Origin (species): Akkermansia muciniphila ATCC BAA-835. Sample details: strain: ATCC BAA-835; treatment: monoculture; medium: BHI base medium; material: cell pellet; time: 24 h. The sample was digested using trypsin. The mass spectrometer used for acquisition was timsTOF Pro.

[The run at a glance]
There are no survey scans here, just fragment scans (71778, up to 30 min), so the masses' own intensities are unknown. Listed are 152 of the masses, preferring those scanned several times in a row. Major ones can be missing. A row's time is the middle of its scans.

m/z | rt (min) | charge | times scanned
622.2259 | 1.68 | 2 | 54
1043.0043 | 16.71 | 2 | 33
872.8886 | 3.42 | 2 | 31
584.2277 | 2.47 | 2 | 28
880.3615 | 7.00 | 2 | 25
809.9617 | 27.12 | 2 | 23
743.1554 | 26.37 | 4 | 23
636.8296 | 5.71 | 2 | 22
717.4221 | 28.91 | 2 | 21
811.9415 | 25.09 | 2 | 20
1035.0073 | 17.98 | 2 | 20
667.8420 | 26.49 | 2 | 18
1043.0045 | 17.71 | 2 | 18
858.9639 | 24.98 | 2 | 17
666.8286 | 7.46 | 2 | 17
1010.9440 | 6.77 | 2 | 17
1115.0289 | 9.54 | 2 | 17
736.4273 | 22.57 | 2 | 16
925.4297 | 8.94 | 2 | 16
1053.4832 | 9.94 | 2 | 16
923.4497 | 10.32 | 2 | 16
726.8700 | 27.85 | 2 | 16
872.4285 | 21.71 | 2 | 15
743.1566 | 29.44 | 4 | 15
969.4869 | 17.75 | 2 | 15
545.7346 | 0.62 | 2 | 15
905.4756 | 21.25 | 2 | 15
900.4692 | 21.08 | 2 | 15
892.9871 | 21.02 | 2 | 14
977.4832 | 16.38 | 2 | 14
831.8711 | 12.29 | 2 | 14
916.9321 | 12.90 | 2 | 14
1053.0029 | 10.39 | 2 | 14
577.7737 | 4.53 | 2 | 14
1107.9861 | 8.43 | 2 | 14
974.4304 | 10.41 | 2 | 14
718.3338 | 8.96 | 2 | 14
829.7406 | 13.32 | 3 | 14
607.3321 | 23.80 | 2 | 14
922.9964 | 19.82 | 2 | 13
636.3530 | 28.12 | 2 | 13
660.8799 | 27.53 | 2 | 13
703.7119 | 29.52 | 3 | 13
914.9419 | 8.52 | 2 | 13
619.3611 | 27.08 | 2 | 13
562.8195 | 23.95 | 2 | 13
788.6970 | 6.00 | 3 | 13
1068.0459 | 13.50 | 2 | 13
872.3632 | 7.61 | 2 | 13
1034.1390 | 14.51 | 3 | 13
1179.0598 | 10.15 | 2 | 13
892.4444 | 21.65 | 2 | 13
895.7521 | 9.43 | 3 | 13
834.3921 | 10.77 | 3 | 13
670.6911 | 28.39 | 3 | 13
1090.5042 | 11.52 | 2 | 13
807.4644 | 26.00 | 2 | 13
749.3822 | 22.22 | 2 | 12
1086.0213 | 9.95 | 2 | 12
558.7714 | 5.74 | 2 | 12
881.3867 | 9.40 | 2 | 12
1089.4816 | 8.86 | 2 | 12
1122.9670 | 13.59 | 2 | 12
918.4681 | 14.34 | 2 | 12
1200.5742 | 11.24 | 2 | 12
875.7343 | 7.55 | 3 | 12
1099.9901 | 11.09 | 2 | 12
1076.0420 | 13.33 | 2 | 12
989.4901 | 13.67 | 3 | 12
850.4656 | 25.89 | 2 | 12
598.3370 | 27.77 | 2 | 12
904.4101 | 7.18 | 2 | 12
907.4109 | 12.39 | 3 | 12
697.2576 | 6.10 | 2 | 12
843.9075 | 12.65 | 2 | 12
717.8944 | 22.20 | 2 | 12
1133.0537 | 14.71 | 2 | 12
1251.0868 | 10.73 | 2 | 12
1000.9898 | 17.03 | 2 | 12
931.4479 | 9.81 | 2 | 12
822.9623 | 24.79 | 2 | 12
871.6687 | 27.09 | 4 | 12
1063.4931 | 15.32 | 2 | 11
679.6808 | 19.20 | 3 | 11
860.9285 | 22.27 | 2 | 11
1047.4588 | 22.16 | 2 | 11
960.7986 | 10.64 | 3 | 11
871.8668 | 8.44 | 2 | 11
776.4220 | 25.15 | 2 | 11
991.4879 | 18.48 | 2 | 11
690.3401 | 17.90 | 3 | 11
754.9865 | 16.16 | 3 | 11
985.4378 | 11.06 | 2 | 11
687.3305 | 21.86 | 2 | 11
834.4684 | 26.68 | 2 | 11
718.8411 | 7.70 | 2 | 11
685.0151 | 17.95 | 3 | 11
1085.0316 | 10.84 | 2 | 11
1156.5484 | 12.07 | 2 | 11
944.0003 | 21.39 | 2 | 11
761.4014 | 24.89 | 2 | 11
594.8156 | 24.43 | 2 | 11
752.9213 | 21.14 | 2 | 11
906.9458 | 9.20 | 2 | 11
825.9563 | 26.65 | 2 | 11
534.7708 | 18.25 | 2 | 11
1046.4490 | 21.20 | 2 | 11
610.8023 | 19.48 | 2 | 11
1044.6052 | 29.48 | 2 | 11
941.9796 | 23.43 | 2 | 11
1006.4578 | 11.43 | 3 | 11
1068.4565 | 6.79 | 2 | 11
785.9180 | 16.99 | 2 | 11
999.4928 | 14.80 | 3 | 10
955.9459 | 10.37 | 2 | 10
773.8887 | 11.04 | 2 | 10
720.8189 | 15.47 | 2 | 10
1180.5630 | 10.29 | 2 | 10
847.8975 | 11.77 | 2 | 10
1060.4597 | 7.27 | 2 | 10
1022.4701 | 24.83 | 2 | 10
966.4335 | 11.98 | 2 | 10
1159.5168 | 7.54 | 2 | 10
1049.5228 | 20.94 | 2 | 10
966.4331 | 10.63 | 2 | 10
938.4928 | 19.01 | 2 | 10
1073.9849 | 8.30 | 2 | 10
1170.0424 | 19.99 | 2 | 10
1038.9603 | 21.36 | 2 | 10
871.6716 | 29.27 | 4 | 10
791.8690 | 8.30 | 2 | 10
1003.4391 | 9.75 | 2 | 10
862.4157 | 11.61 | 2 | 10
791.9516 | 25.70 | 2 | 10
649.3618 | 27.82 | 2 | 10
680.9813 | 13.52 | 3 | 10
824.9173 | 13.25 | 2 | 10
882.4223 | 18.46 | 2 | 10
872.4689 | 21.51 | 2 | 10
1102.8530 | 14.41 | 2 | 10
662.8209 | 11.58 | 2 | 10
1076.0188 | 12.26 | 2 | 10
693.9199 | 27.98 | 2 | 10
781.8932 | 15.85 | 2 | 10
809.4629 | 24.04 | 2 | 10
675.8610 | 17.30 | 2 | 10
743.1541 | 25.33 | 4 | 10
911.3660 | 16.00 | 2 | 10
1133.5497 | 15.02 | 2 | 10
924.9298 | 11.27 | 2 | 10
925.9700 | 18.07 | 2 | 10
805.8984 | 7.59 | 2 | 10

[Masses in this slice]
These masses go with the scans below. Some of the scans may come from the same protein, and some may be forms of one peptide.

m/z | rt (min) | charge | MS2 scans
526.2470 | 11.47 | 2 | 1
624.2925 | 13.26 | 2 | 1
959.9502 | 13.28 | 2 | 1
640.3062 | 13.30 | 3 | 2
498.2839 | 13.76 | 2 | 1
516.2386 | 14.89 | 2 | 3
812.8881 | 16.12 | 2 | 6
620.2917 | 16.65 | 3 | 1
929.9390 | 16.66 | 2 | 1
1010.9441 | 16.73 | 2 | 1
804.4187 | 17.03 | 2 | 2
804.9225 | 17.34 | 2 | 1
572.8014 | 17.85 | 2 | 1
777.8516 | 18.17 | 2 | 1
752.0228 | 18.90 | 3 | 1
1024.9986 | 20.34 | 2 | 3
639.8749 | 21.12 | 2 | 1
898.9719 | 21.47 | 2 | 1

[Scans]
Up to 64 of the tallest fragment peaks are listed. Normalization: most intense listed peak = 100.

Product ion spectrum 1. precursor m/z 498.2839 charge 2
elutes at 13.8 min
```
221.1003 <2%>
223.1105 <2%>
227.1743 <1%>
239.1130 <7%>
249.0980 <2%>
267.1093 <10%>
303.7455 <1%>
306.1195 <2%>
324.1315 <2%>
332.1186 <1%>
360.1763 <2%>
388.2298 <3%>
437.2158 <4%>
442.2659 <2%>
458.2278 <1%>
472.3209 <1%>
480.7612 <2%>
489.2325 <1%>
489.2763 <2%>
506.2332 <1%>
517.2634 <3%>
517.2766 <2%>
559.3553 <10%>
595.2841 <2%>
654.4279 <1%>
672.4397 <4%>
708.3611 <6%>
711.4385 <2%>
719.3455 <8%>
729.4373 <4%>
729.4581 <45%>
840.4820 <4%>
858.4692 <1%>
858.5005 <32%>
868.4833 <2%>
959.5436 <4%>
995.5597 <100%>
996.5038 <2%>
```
Peaks accounted for:
  227.1743 internal II
  239.1130 a2
  249.0980 b2-H2O
  267.1093 b2
  306.1195 b3-H2O
  324.1315 b3
  437.2158 b4
  472.3209 y4
  489.2763 prec-H2O²⁺
  506.2332 b5-H2O
  559.3553 y5
  595.2841 b6
  654.4279 y6-H2O
  672.4397 y6
  708.3611 b7
  711.4385 y7-H2O
  729.4581 y7
  840.4820 y8-H2O
  858.5005 y8
  995.5597 prec
Peptide: HEGLSAIIR
Certainty: 99%
Protein: DUF1015 domain-containing protein (Amuc_0704, B2UQ06)

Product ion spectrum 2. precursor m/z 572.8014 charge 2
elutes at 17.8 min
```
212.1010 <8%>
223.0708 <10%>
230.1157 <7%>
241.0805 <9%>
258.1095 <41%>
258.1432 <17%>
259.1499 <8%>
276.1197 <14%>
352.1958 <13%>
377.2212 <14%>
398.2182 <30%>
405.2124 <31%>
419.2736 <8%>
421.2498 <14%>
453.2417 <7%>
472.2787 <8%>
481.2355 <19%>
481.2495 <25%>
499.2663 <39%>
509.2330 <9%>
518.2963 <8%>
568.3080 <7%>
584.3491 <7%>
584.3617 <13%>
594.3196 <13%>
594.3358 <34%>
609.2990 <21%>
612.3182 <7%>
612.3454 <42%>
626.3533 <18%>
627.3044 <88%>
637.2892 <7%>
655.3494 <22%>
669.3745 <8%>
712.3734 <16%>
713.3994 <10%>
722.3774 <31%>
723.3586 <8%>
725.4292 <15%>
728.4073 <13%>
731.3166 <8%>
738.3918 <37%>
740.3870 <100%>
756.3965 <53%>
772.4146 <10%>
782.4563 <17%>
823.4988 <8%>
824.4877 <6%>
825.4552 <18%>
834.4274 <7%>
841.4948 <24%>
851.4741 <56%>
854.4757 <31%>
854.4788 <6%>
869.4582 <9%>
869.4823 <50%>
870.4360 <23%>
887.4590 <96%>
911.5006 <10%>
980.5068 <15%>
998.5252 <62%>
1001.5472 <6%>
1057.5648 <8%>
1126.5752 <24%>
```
Peaks accounted for:
  258.1095 y2-H2O
  258.1432 b3
  276.1197 y2
  352.1958 internal IHT
  398.2182 internal FIH
  405.2124 b4
  481.2355 internal HTIE
  499.2663 internal FIHT
  518.2963 b5
  609.2990 y5-H2O
  627.3044 y5
  655.3494 b6
  722.3774 y6-H2O
  723.3586 y6-NH3
  728.4073 a7
  738.3918 b7-H2O
  740.3870 y6
  756.3965 b7
  851.4741 b8-H2O
  869.4582 y7-H2O
  869.4823 b8
  870.4360 y7-NH3
  887.4590 y7
  980.5068 b9-H2O
  998.5252 b9
  1057.5648 y9
Peptide: SGLFIHTIEQ
Certainty: 99%
Protein: DUF1015 domain-containing protein (Amuc_0704, B2UQ06)

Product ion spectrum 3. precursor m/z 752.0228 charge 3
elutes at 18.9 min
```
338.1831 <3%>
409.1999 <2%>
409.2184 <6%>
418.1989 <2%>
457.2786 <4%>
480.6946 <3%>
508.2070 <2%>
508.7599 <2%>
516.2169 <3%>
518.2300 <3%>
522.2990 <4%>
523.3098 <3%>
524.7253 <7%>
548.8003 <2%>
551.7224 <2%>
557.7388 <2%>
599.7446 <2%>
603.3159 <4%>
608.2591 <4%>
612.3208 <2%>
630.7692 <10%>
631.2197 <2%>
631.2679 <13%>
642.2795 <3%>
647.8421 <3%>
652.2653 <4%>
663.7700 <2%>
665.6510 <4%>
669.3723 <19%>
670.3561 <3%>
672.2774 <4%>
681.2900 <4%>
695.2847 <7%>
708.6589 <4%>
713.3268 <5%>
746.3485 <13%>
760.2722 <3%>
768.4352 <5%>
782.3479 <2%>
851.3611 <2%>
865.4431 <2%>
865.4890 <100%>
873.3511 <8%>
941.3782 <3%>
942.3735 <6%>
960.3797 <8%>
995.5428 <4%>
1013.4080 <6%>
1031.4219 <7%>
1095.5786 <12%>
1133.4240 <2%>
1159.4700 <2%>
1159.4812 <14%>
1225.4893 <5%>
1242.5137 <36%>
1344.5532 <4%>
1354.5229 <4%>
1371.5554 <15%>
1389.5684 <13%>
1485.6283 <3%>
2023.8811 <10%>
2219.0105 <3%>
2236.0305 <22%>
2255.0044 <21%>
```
Peaks accounted for:
  338.1831 y2
  409.2184 y3
  457.2786 internal PVFL
  480.6946 b8²⁺
  516.2169 b9²⁺
  522.2990 y4
  603.3159 y10-H2O²⁺
  612.3208 y10²⁺
  630.7692 b11²⁺
  631.2679 b11²⁺+i
  642.2795 b5
  647.8421 y11²⁺
  669.3723 y5
  695.2847 b12²⁺
  713.3268 b6
  746.3485 prec-NH3³⁺
  768.4352 y6
  865.4890 y7
  873.3511 b7
  942.3735 b8-H2O
  960.3797 b8
  1013.4080 b9-H2O
  1031.4219 b9
  1095.5786 y9
  1159.4812 b10
  1242.5137 b11-H2O
  1371.5554 b12-H2O
  1389.5684 b12
Peptide: IEHFDAC[+57.0215]SAQTEPVFLAYR
Certainty: 99%
Protein: DUF1015 domain-containing protein (Amuc_0704, B2UQ06)

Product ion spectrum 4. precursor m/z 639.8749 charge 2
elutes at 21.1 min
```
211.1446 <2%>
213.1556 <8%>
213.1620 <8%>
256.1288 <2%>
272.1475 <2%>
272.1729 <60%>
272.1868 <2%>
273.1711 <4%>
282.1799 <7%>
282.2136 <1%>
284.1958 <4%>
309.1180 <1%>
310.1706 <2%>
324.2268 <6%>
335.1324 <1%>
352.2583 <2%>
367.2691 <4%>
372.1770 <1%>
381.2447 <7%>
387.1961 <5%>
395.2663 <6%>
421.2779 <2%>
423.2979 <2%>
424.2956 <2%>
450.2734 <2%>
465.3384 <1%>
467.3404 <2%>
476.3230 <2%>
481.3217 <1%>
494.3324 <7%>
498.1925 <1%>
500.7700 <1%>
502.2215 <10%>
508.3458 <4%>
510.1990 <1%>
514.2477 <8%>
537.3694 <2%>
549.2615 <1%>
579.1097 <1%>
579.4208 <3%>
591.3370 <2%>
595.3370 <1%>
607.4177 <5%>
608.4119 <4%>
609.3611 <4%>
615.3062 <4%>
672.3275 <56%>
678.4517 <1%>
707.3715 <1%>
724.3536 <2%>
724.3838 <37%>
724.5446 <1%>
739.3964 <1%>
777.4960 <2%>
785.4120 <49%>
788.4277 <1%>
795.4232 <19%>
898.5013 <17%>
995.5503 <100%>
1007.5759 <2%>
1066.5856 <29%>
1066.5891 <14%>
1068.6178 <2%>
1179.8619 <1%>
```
Peaks accounted for:
  211.1446 internal PI
  213.1620 b2
  272.1729 y2
  282.1799 internal LAP
  284.1958 b3
  324.2268 internal PIL
  381.2447 b4
  387.1961 y3
  395.2663 internal LAPI
  476.3230 b5-H2O
  494.3324 b5
  502.2215 y4
  579.4208 a6
  607.4177 b6
  609.3611 internal PILGID
  615.3062 y5
  672.3275 y6
  785.4120 y7
  898.5013 y8
  995.5503 y9
  1007.5759 b10
  1066.5891 y10
Peptide: VLAPILGIDDPR
Certainty: 99%
Protein: DUF1015 domain-containing protein (Amuc_0704, B2UQ06)

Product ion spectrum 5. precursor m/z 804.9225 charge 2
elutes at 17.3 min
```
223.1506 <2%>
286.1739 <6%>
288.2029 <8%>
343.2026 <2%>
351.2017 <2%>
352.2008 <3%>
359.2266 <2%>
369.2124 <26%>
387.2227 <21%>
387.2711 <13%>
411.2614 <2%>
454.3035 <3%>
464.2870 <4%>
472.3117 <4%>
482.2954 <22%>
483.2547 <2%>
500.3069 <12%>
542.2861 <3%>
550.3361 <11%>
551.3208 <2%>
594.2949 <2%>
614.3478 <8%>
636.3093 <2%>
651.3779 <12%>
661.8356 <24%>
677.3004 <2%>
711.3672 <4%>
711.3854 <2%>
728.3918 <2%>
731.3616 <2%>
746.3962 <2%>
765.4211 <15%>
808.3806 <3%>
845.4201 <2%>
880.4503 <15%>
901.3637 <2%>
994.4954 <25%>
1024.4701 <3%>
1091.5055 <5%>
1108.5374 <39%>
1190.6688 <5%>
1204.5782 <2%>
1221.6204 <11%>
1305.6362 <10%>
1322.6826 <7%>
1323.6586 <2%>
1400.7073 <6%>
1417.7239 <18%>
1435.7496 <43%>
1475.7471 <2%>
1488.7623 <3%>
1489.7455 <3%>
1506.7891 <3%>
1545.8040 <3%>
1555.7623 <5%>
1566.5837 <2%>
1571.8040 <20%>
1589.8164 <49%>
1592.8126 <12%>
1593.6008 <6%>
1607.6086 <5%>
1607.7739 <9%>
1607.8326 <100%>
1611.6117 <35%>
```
Peaks accounted for:
  286.1739 b3
  288.2029 y2
  359.2266 a4
  369.2124 b4-H2O
  387.2227 b4
  387.2711 y3
  472.3117 a5
  482.2954 b5-H2O
  500.3069 b5
  550.3361 y4
  614.3478 b6
  651.3779 y5
  661.8356 y11²⁺
  711.3672 b7-NH3
  728.3918 b7
  765.4211 y6
  880.4503 y7
  994.4954 y8
  1091.5055 y9-NH3
  1108.5374 y9
  1221.6204 y10
  1305.6362 y11-NH3
  1435.7496 y12
  1506.7891 y13
  1607.8326 prec
Peptide: TALTLNNDNTYVLR picked at isotope +1
Certainty: 99%
Protein: Putative lipoprotein (Amuc_1432, B2UKY1)

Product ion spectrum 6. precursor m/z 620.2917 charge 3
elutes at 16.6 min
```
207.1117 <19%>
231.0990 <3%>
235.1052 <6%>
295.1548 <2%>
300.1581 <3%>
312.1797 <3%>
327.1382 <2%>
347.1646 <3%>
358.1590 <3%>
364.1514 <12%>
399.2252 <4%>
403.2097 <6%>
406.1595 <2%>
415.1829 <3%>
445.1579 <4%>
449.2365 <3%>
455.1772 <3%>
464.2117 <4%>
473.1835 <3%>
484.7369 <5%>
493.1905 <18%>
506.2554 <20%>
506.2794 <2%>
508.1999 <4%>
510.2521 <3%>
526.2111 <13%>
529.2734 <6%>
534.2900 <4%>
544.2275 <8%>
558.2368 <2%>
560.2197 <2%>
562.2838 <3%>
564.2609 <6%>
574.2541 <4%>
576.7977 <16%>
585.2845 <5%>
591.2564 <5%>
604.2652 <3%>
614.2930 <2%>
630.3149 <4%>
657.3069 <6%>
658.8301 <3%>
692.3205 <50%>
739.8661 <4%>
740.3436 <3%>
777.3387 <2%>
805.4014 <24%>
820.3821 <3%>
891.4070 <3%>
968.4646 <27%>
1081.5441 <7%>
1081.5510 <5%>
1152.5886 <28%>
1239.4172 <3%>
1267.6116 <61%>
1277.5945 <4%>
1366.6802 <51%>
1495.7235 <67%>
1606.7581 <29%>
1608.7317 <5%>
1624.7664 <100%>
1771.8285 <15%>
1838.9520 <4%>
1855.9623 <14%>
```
Peaks accounted for:
  207.1117 a2
  235.1052 b2
  295.1548 y2-NH3
  312.1797 y2
  358.1590 internal EEV
  364.1514 b3
  399.2252 internal VDAL
  403.2097 y7²⁺
  406.1595 internal FEE
  415.1829 internal EVDA
  449.2365 y3
  473.1835 internal EEVD
  484.7369 y8²⁺
  493.1905 b4
  506.2554 y4
  574.2541 b5-H2O
  576.7977 y10²⁺
  614.2930 prec-H2O³⁺
  692.3205 y6
  805.4014 y7
  891.4070 b8
  968.4646 y8
  1081.5510 y9
  1152.5886 y10
  1267.6116 y11
  1366.6802 y12
  1495.7235 y13
  1606.7581 y14-H2O
  1624.7664 y14
  1771.8285 y15
Peptide: SFEEVDALYIADGHHR
Certainty: 99%
Protein: DUF1015 domain-containing protein (Amuc_0704, B2UQ06)

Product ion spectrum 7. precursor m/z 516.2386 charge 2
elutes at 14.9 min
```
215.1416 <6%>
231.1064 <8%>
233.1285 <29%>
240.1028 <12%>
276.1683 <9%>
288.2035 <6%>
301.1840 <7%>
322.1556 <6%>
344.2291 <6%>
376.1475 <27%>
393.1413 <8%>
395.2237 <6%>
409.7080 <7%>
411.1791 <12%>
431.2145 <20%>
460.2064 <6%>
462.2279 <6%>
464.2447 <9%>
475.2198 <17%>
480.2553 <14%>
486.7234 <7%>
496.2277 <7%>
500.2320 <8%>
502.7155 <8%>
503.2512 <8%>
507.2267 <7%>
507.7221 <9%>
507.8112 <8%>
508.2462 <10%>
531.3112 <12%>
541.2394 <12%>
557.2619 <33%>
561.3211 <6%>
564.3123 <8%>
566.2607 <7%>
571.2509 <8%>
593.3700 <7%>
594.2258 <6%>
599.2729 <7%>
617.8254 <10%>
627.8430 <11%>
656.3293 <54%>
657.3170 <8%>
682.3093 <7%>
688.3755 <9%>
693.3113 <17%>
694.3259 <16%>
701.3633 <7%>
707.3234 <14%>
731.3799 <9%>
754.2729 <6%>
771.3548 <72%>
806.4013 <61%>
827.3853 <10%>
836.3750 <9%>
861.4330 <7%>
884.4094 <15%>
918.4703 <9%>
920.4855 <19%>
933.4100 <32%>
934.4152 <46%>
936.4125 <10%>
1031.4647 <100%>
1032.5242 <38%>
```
Peaks accounted for:
  233.1285 a2
  376.1475 b3
  475.2198 b4
  507.2267 prec-H2O²⁺
  507.7221 prec-NH3²⁺
  557.2619 y4
  656.3293 y5
  771.3548 y6
  934.4152 y7
  1031.4647 prec
Peptide: PYDVMNHR
Certainty: 95%
Protein: DUF1015 domain-containing protein (Amuc_0704, B2UQ06)

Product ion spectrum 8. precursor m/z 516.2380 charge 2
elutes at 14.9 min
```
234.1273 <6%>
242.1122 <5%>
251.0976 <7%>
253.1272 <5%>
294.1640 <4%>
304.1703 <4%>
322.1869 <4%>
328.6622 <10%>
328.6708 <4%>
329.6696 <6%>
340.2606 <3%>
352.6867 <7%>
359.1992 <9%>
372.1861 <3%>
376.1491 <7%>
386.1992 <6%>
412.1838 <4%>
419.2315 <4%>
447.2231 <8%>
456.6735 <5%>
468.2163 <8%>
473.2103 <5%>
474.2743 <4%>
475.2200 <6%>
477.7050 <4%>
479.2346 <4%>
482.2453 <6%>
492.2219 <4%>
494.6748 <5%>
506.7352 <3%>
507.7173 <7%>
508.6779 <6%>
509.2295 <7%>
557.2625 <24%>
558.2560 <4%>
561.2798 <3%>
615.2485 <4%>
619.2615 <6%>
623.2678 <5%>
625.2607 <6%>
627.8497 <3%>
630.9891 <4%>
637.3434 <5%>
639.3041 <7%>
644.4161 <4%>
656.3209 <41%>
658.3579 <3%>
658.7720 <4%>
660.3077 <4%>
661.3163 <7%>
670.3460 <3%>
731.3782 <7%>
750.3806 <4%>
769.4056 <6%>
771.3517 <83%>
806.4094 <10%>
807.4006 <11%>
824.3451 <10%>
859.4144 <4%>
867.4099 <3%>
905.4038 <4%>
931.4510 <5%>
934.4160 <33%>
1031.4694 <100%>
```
The same precursor as scan 7 and at about the same time. Recurring here: scan 7's b3, b4, y4, y5, y6 and y7.
Peaks accounted for:
  294.1640 y2-H2O
  328.6708 y5²⁺
  376.1491 b3
  447.2231 a4
  475.2200 b4
  507.7173 prec-NH3²⁺
  557.2625 y4
  639.3041 y5-NH3
  656.3209 y5
  771.3517 y6
  934.4160 y7
  1031.4694 prec
Peptide: PYDVMNHR
Certainty: 95%
Protein: DUF1015 domain-containing protein (Amuc_0704, B2UQ06)

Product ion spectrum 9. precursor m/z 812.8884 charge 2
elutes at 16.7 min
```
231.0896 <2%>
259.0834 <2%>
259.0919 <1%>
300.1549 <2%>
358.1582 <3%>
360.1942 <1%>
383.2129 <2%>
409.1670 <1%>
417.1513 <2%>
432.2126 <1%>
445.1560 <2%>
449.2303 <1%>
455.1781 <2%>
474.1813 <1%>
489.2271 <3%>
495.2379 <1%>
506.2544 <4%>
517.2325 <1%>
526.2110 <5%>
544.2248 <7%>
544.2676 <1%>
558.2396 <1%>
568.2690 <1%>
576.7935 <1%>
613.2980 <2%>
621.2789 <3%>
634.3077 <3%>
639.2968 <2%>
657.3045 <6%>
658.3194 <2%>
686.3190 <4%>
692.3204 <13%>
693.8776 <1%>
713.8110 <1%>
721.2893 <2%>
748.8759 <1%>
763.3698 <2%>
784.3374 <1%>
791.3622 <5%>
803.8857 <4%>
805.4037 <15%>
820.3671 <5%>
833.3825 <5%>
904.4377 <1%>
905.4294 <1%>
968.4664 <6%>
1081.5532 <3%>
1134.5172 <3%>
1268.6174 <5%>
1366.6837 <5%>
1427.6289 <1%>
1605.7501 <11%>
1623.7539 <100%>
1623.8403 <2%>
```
Compared with scan 6, this peptide measures about 234.09 Da lighter. The peaks in common include that scan's y3, y4, y6, y7, y8, y9, y10²⁺ and y12. Moved by the same mass: scan 6's b4 to 259.0919 (b2 here), b8 to 657.3045 (b6 here).
Peaks accounted for:
  259.0919 b2
  300.1549 internal DAL
  358.1582 b3
  432.2126 y3-NH3
  449.2303 y3
  455.1781 b4-H2O
  489.2271 y4-NH3
  506.2544 y4
  526.2110 b5-H2O
  544.2248 b5
  576.7935 y10²⁺
  621.2789 y5
  634.3077 y11²⁺
  639.2968 b6-H2O
  657.3045 b6
  692.3204 y6
  803.8857 prec-H2O²⁺
  805.4037 y7
  820.3671 b7
  968.4664 y8
  1081.5532 y9
  1366.6837 y12
Peptide: EEVDALYIADGHHR
Certainty: 99%
Protein: DUF1015 domain-containing protein (Amuc_0704, B2UQ06)

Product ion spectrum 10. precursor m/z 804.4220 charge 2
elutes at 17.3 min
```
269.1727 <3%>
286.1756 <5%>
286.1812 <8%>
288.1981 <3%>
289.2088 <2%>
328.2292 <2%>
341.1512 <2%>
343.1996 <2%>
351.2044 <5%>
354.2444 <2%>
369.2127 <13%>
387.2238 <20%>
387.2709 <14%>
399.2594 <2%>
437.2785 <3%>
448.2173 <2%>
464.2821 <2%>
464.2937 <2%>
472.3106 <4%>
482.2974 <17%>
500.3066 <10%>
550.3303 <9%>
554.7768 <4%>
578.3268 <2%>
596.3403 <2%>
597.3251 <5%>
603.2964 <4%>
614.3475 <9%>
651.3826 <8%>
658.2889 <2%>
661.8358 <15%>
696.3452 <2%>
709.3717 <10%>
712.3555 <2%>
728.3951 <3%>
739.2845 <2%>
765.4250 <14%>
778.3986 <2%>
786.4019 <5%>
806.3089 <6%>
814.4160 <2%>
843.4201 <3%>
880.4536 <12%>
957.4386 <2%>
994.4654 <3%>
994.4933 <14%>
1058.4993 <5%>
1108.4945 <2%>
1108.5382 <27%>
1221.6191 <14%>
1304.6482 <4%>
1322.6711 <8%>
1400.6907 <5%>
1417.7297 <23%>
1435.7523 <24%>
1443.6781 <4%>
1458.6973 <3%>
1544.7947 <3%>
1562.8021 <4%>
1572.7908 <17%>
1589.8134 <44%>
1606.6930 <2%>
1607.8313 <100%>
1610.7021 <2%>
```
Peaks accounted for:
  286.1756 b3
  369.2127 b4-H2O
  387.2238 b4
  387.2709 y3
  399.2594 internal ALTL
  472.3106 a5
  482.2974 b5-H2O
  500.3066 b5
  550.3303 y4
  554.7768 y9²⁺
  596.3403 b6-H2O
  597.3251 b6-NH3
  614.3475 b6
  651.3826 y5
  661.8358 y11²⁺
  709.3717 y12-H2O²⁺
  728.3951 b7
  765.4250 y6
  843.4201 b8
  880.4536 y7
  994.4933 y8
  1108.5382 y9
  1221.6191 y10
  1304.6482 y11-H2O
  1322.6711 y11
  1417.7297 y12-H2O
  1435.7523 y12
  1607.8313 prec
Peptide: TALTLNNDNTYVLR
Certainty: 99%
Protein: Putative lipoprotein (Amuc_1432, B2UKY1)

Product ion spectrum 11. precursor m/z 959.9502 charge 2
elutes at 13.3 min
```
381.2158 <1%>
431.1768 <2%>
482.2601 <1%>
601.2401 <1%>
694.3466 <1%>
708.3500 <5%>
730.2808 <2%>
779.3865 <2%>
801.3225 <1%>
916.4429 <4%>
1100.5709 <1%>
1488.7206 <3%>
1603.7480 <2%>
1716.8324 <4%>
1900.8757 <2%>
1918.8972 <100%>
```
Peaks accounted for:
  381.2158 y3
  431.1768 b4
  482.2601 y4
  601.2401 b6-H2O
  694.3466 y13²⁺
  708.3500 y6
  730.2808 b7-H2O
  779.3865 y7
  801.3225 b8-H2O
  916.4429 y8
  1100.5709 y10
  1488.7206 y14
  1603.7480 y15
  1716.8324 y16
  1918.8972 prec
Peptide: SDIDTSEAAIHAPETYAK
Certainty: 99%
Protein: DUF1015 domain-containing protein (Amuc_0704, B2UQ06)

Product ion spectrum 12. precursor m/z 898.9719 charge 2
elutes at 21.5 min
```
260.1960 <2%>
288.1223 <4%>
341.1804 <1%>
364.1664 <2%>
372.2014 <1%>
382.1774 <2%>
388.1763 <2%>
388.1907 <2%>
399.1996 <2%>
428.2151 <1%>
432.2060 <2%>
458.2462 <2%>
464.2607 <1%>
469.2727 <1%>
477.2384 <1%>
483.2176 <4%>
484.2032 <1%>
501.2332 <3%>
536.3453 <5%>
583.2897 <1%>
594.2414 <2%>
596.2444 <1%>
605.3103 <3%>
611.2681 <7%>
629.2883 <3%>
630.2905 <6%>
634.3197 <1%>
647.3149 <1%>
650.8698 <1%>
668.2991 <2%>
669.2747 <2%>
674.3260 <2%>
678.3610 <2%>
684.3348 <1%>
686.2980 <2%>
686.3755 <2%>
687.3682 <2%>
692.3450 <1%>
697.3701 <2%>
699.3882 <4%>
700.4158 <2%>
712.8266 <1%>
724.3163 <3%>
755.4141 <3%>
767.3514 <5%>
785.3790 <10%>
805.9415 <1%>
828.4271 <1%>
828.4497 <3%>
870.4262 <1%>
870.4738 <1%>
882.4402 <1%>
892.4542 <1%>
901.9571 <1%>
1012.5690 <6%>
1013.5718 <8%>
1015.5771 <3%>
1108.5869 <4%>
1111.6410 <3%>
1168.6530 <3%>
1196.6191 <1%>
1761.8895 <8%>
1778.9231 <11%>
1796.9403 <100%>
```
Peaks accounted for:
  260.1960 y2
  288.1223 b3
  399.1996 internal VNQG
  483.2176 b5-H2O
  484.2032 b5-NH3
  501.2332 b5
  536.3453 y4
  611.2681 b6-H2O
  629.2883 b6
  668.2991 b7-H2O
  669.2747 b7-NH3
  697.3701 y12-NH3²⁺
  755.4141 y13²⁺
  785.3790 b8
  805.9415 y14²⁺
  828.4497 y6
  1012.5690 y8
  1111.6410 y9
  1168.6530 y10
  1796.9403 prec
Peptide: EGTVNQGVLAEYYILK
Certainty: 99%
Protein: Putative lipoprotein (Amuc_1432, B2UKY1)

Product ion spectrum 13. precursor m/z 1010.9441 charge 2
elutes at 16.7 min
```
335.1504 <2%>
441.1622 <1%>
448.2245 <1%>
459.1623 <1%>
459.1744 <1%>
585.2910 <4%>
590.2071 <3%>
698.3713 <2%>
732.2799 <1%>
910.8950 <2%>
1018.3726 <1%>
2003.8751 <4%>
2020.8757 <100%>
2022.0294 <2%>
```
Peaks accounted for:
  335.1504 y2
  441.1622 b4-H2O
  448.2245 y3
  459.1744 b4
  585.2910 y4
  590.2071 b5
  698.3713 y5
  732.2799 b7
  910.8950 y16²⁺
  1018.3726 b10
  2020.8757 prec
Peptide: EAEEMAAGNDASFLHIC[+57.0215]R
Certainty: 90%
Protein: DUF1015 domain-containing protein (Amuc_0704, B2UQ06)

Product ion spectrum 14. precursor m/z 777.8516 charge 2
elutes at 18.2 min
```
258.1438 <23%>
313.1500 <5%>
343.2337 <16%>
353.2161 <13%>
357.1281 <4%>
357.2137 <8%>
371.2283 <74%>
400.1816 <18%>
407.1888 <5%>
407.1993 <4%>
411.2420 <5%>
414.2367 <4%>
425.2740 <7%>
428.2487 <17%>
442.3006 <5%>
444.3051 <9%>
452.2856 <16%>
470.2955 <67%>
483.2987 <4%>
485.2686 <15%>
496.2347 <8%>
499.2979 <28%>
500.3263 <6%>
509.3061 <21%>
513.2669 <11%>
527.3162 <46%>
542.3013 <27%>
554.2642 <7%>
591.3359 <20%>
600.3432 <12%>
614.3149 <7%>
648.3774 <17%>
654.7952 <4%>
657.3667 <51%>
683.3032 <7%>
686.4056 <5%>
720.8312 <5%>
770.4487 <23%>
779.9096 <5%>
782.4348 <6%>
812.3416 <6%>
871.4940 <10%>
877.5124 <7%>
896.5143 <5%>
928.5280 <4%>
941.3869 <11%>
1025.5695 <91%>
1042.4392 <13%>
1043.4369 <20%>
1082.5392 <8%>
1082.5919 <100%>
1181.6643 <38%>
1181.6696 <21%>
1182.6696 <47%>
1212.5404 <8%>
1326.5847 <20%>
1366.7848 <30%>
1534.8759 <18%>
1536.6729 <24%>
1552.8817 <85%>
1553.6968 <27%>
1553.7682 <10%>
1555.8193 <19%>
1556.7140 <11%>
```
Peaks accounted for:
  258.1438 y2-H2O
  400.1816 b4
  407.1993 y3
  485.2686 a5
  496.2347 b5-NH3
  513.2669 b5
  554.2642 y4
  614.3149 b6
  654.7952 y11-H2O²⁺
  683.3032 y5
  812.3416 y6
  941.3869 y7
  1042.4392 y8
  1212.5404 y10
  1326.5847 y11
Peptide: DLNGLTEEEFMEK
Certainty: 90%
Protein: DUF1015 domain-containing protein (Amuc_0704, B2UQ06)
Likely also present: SVALVGPGTIGTPVGAR (2+, m/z 776.44): b4 371.2283, b5 470.2955, y5 499.2979, b6 527.3162, y6 600.3432, y7 657.3667, y8 770.4487, b9 782.4348, y9 871.4940, y11 1025.5695, y12 1082.5919, y13 1181.6643

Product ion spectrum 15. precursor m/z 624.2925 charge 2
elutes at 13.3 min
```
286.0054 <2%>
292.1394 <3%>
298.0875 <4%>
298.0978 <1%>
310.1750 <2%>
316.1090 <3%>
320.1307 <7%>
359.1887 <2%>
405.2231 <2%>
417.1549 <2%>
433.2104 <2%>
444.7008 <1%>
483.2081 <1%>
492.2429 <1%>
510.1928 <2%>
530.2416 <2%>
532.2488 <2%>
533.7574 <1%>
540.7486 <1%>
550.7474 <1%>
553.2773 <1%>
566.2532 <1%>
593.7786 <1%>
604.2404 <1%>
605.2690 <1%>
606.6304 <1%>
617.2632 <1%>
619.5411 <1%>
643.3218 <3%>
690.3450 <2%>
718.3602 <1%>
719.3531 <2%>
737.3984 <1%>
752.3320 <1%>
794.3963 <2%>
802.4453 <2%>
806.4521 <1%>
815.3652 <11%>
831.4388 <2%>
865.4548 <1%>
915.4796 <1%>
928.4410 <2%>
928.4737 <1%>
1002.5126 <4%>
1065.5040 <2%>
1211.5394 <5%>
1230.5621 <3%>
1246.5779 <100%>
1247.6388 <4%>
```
Peaks accounted for: nothing assigned
Peptide: unidentified

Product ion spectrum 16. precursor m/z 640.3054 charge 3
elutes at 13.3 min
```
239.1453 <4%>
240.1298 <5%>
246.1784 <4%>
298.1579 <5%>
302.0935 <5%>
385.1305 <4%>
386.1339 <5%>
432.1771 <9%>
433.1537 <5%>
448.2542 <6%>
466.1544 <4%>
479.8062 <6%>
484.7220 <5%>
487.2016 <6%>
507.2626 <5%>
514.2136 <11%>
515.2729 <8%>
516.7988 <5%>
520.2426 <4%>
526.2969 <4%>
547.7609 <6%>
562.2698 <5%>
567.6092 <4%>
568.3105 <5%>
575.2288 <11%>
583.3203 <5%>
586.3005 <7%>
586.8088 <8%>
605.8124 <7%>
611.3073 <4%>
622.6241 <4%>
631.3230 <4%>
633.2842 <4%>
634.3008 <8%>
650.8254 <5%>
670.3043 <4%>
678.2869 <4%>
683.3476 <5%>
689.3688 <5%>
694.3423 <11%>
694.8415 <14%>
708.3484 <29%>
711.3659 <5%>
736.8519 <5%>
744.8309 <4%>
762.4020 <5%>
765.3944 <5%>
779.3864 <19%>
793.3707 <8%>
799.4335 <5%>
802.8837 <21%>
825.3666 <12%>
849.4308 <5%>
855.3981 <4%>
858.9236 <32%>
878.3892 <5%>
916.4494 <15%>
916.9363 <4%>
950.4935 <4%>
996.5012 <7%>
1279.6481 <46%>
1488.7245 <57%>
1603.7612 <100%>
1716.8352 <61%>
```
The same neutral mass as scan 11, at another charge and at about the same time. Recurring here: that scan's y6, y7, y8, y13²⁺, y14, y15 and y16.
Peaks accounted for:
  433.1537 internal DTSE
  514.2136 b5-H2O
  515.2729 y9²⁺
  586.3005 y11²⁺
  611.3073 y5
  634.3008 prec-H2O³⁺
  650.8254 y12²⁺
  694.3423 y13²⁺
  694.8415 y13²⁺+i
  708.3484 y6
  779.3864 y7
  793.3707 y15-H2O²⁺
  858.9236 y16²⁺
  916.4494 y8
  1488.7245 y14
  1603.7612 y15
  1716.8352 y16
Peptide: SDIDTSEAAIHAPETYAK
Certainty: 99%
Protein: DUF1015 domain-containing protein (Amuc_0704, B2UQ06)

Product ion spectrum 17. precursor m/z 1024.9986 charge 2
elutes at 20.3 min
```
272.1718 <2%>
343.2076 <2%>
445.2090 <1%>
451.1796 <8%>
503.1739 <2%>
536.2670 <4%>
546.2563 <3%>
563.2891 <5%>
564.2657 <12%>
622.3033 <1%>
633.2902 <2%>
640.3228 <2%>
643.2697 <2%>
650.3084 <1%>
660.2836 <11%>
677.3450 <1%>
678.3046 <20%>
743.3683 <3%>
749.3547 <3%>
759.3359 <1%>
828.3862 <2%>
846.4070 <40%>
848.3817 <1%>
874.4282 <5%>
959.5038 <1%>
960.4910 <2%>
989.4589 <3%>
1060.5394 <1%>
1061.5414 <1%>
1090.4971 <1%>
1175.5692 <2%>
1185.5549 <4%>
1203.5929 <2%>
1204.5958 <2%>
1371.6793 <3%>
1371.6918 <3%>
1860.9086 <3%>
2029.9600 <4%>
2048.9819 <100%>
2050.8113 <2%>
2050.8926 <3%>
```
Peaks accounted for:
  272.1718 y2
  343.2076 y3
  451.1796 b4
  536.2670 a5
  546.2563 b5-H2O
  563.2891 y5
  564.2657 b5
  650.3084 a6
  677.3450 y13-H2O²⁺
  678.3046 b6
  743.3683 y14²⁺
  749.3547 y7
  828.3862 y8-H2O
  846.4070 y8
  874.4282 b8
  959.5038 y9
  989.4589 b9
  1060.5394 y10
  1061.5414 y10+i
  1090.4971 b10
  1175.5692 y11
  1185.5549 b11-H2O
  1203.5929 b11
  1204.5958 b11+i
  1371.6918 y13
  1860.9086 y17
  2048.9819 prec
Peptide: TSFDINPVDTIPGEGYAPR
Certainty: 99%
Protein: DUF1015 domain-containing protein (Amuc_0704, B2UQ06)

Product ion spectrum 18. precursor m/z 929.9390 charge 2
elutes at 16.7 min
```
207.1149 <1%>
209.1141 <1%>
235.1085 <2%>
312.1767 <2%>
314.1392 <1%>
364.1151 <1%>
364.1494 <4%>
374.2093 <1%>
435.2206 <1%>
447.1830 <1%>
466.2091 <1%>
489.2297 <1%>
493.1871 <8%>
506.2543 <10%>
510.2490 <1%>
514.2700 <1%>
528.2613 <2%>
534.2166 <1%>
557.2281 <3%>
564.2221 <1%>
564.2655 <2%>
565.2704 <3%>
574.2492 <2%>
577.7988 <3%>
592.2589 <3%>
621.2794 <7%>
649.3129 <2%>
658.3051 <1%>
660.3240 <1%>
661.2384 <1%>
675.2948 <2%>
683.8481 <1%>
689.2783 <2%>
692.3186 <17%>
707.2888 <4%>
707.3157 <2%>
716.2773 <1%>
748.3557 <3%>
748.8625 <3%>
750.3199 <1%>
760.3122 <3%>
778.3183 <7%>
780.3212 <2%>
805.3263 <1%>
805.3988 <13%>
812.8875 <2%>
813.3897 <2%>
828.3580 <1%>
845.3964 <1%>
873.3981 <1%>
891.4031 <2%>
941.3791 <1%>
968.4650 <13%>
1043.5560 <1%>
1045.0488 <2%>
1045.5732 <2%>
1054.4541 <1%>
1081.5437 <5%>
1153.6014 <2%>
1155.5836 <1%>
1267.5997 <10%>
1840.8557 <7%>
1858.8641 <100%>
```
The same neutral mass as scan 6, at another charge and at about the same time. Shared peaks include that scan's b8, y2, y4, y6, y7, y8, y9 and y11.
Peaks accounted for:
  207.1149 a2
  235.1085 b2
  312.1767 y2
  364.1494 b3
  489.2297 y4-NH3
  493.1871 b4
  506.2543 y4
  564.2655 a5
  574.2492 b5-H2O
  592.2589 b5
  621.2794 y5
  675.2948 y6-NH3
  683.8481 y12²⁺
  689.2783 b6-H2O
  692.3186 y6
  707.2888 b6
  748.3557 y13²⁺
  748.8625 y13²⁺+i
  750.3199 a7
  760.3122 b7-H2O
  778.3183 b7
  805.3988 y7
  812.8875 y14²⁺
  813.3897 y14²⁺+i
  873.3981 b8-H2O
  891.4031 b8
  968.4650 y8
  1054.4541 b9
  1081.5437 y9
  1267.5997 y11
  1858.8641 prec
Peptide: SFEEVDALYIADGHHR
Certainty: 99%
Protein: DUF1015 domain-containing protein (Amuc_0704, B2UQ06)

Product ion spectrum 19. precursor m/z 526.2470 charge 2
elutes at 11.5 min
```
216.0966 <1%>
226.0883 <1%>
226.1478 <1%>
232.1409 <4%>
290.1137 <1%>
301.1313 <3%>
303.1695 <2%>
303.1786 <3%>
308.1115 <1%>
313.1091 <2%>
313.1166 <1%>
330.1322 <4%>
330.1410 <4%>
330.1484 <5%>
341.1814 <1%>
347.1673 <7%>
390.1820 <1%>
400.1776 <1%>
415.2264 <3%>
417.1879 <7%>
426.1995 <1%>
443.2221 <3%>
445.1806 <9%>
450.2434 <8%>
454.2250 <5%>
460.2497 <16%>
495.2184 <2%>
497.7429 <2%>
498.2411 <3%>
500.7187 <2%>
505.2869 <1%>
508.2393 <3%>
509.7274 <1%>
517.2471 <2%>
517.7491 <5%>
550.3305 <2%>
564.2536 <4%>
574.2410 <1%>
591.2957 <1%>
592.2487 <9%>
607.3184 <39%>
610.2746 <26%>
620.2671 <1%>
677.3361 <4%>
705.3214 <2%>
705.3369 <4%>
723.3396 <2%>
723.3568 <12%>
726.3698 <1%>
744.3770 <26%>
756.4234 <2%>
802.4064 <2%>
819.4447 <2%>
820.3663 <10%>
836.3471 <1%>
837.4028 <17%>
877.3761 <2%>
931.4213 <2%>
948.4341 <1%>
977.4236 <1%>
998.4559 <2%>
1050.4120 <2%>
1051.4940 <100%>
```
Peaks accounted for:
  232.1409 y2
  290.1137 b3-H2O
  330.1410 y3-NH3
  347.1673 y3
  417.1879 a4
  443.2221 y4-NH3
  445.1806 b4
  454.2250 y7²⁺
  460.2497 y4
  497.7429 y8²⁺
  517.2471 prec-H2O²⁺
  564.2536 a5
  574.2410 b5-H2O
  592.2487 b5
  607.3184 y5
  677.3361 a6
  705.3369 b6
  744.3770 y6
  820.3663 b7
  877.3761 b8
  1051.4940 prec
Peptide: GSYHFIN[+0.9840]GR
Certainty: 98%
Protein: Putative lipoprotein (Amuc_1432, B2UKY1)

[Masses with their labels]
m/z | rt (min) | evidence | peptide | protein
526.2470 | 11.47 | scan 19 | GSYHFIN[+0.9840]GR | Putative lipoprotein (B2UKY1)
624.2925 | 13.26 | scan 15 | unassigned | -
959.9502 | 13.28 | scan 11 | SDIDTSEAAIHAPETYAK | DUF1015 domain-containing protein (B2UQ06)
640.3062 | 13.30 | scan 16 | SDIDTSEAAIHAPETYAK | DUF1015 domain-containing protein (B2UQ06)
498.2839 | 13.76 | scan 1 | HEGLSAIIR | DUF1015 domain-containing protein (B2UQ06)
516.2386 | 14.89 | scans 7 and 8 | PYDVMNHR | DUF1015 domain-containing protein (B2UQ06)
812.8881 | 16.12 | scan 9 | EEVDALYIADGHHR | DUF1015 domain-containing protein (B2UQ06)
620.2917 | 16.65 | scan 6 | SFEEVDALYIADGHHR | DUF1015 domain-containing protein (B2UQ06)
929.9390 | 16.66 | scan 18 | SFEEVDALYIADGHHR | DUF1015 domain-containing protein (B2UQ06)
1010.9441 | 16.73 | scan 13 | EAEEMAAGNDASFLHIC[+57.0215]R | DUF1015 domain-containing protein (B2UQ06)
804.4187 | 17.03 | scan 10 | TALTLNNDNTYVLR | Putative lipoprotein (B2UKY1)
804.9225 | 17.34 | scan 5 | TALTLNNDNTYVLR picked at isotope +1 | Putative lipoprotein (B2UKY1)
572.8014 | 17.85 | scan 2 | SGLFIHTIEQ | DUF1015 domain-containing protein (B2UQ06)
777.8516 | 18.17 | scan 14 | DLNGLTEEEFMEK | DUF1015 domain-containing protein (B2UQ06)
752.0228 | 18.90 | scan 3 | IEHFDAC[+57.0215]SAQTEPVFLAYR | DUF1015 domain-containing protein (B2UQ06)
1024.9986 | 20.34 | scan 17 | TSFDINPVDTIPGEGYAPR | DUF1015 domain-containing protein (B2UQ06)
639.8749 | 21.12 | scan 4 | VLAPILGIDDPR | DUF1015 domain-containing protein (B2UQ06)
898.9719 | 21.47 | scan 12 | EGTVNQGVLAEYYILK | Putative lipoprotein (B2UKY1)

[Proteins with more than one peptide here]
- Scans 1, 2, 3, 4, 6, 7, 8, 9, 11, 13, 14, 16, 17 and 18: 11 peptides of DUF1015 domain-containing protein (Amuc_0704, B2UQ06). These scans cover residues 24-67, 133-151, 153-161, 198-213, 261-273, 276-294, 335-346 and 408-417 of its 417 residues.
- Scans 5, 10, 12 and 19: 3 peptides of Putative lipoprotein (Amuc_1432, B2UKY1). These scans cover residues 61-74, 89-97 and 126-141 of its 143 residues.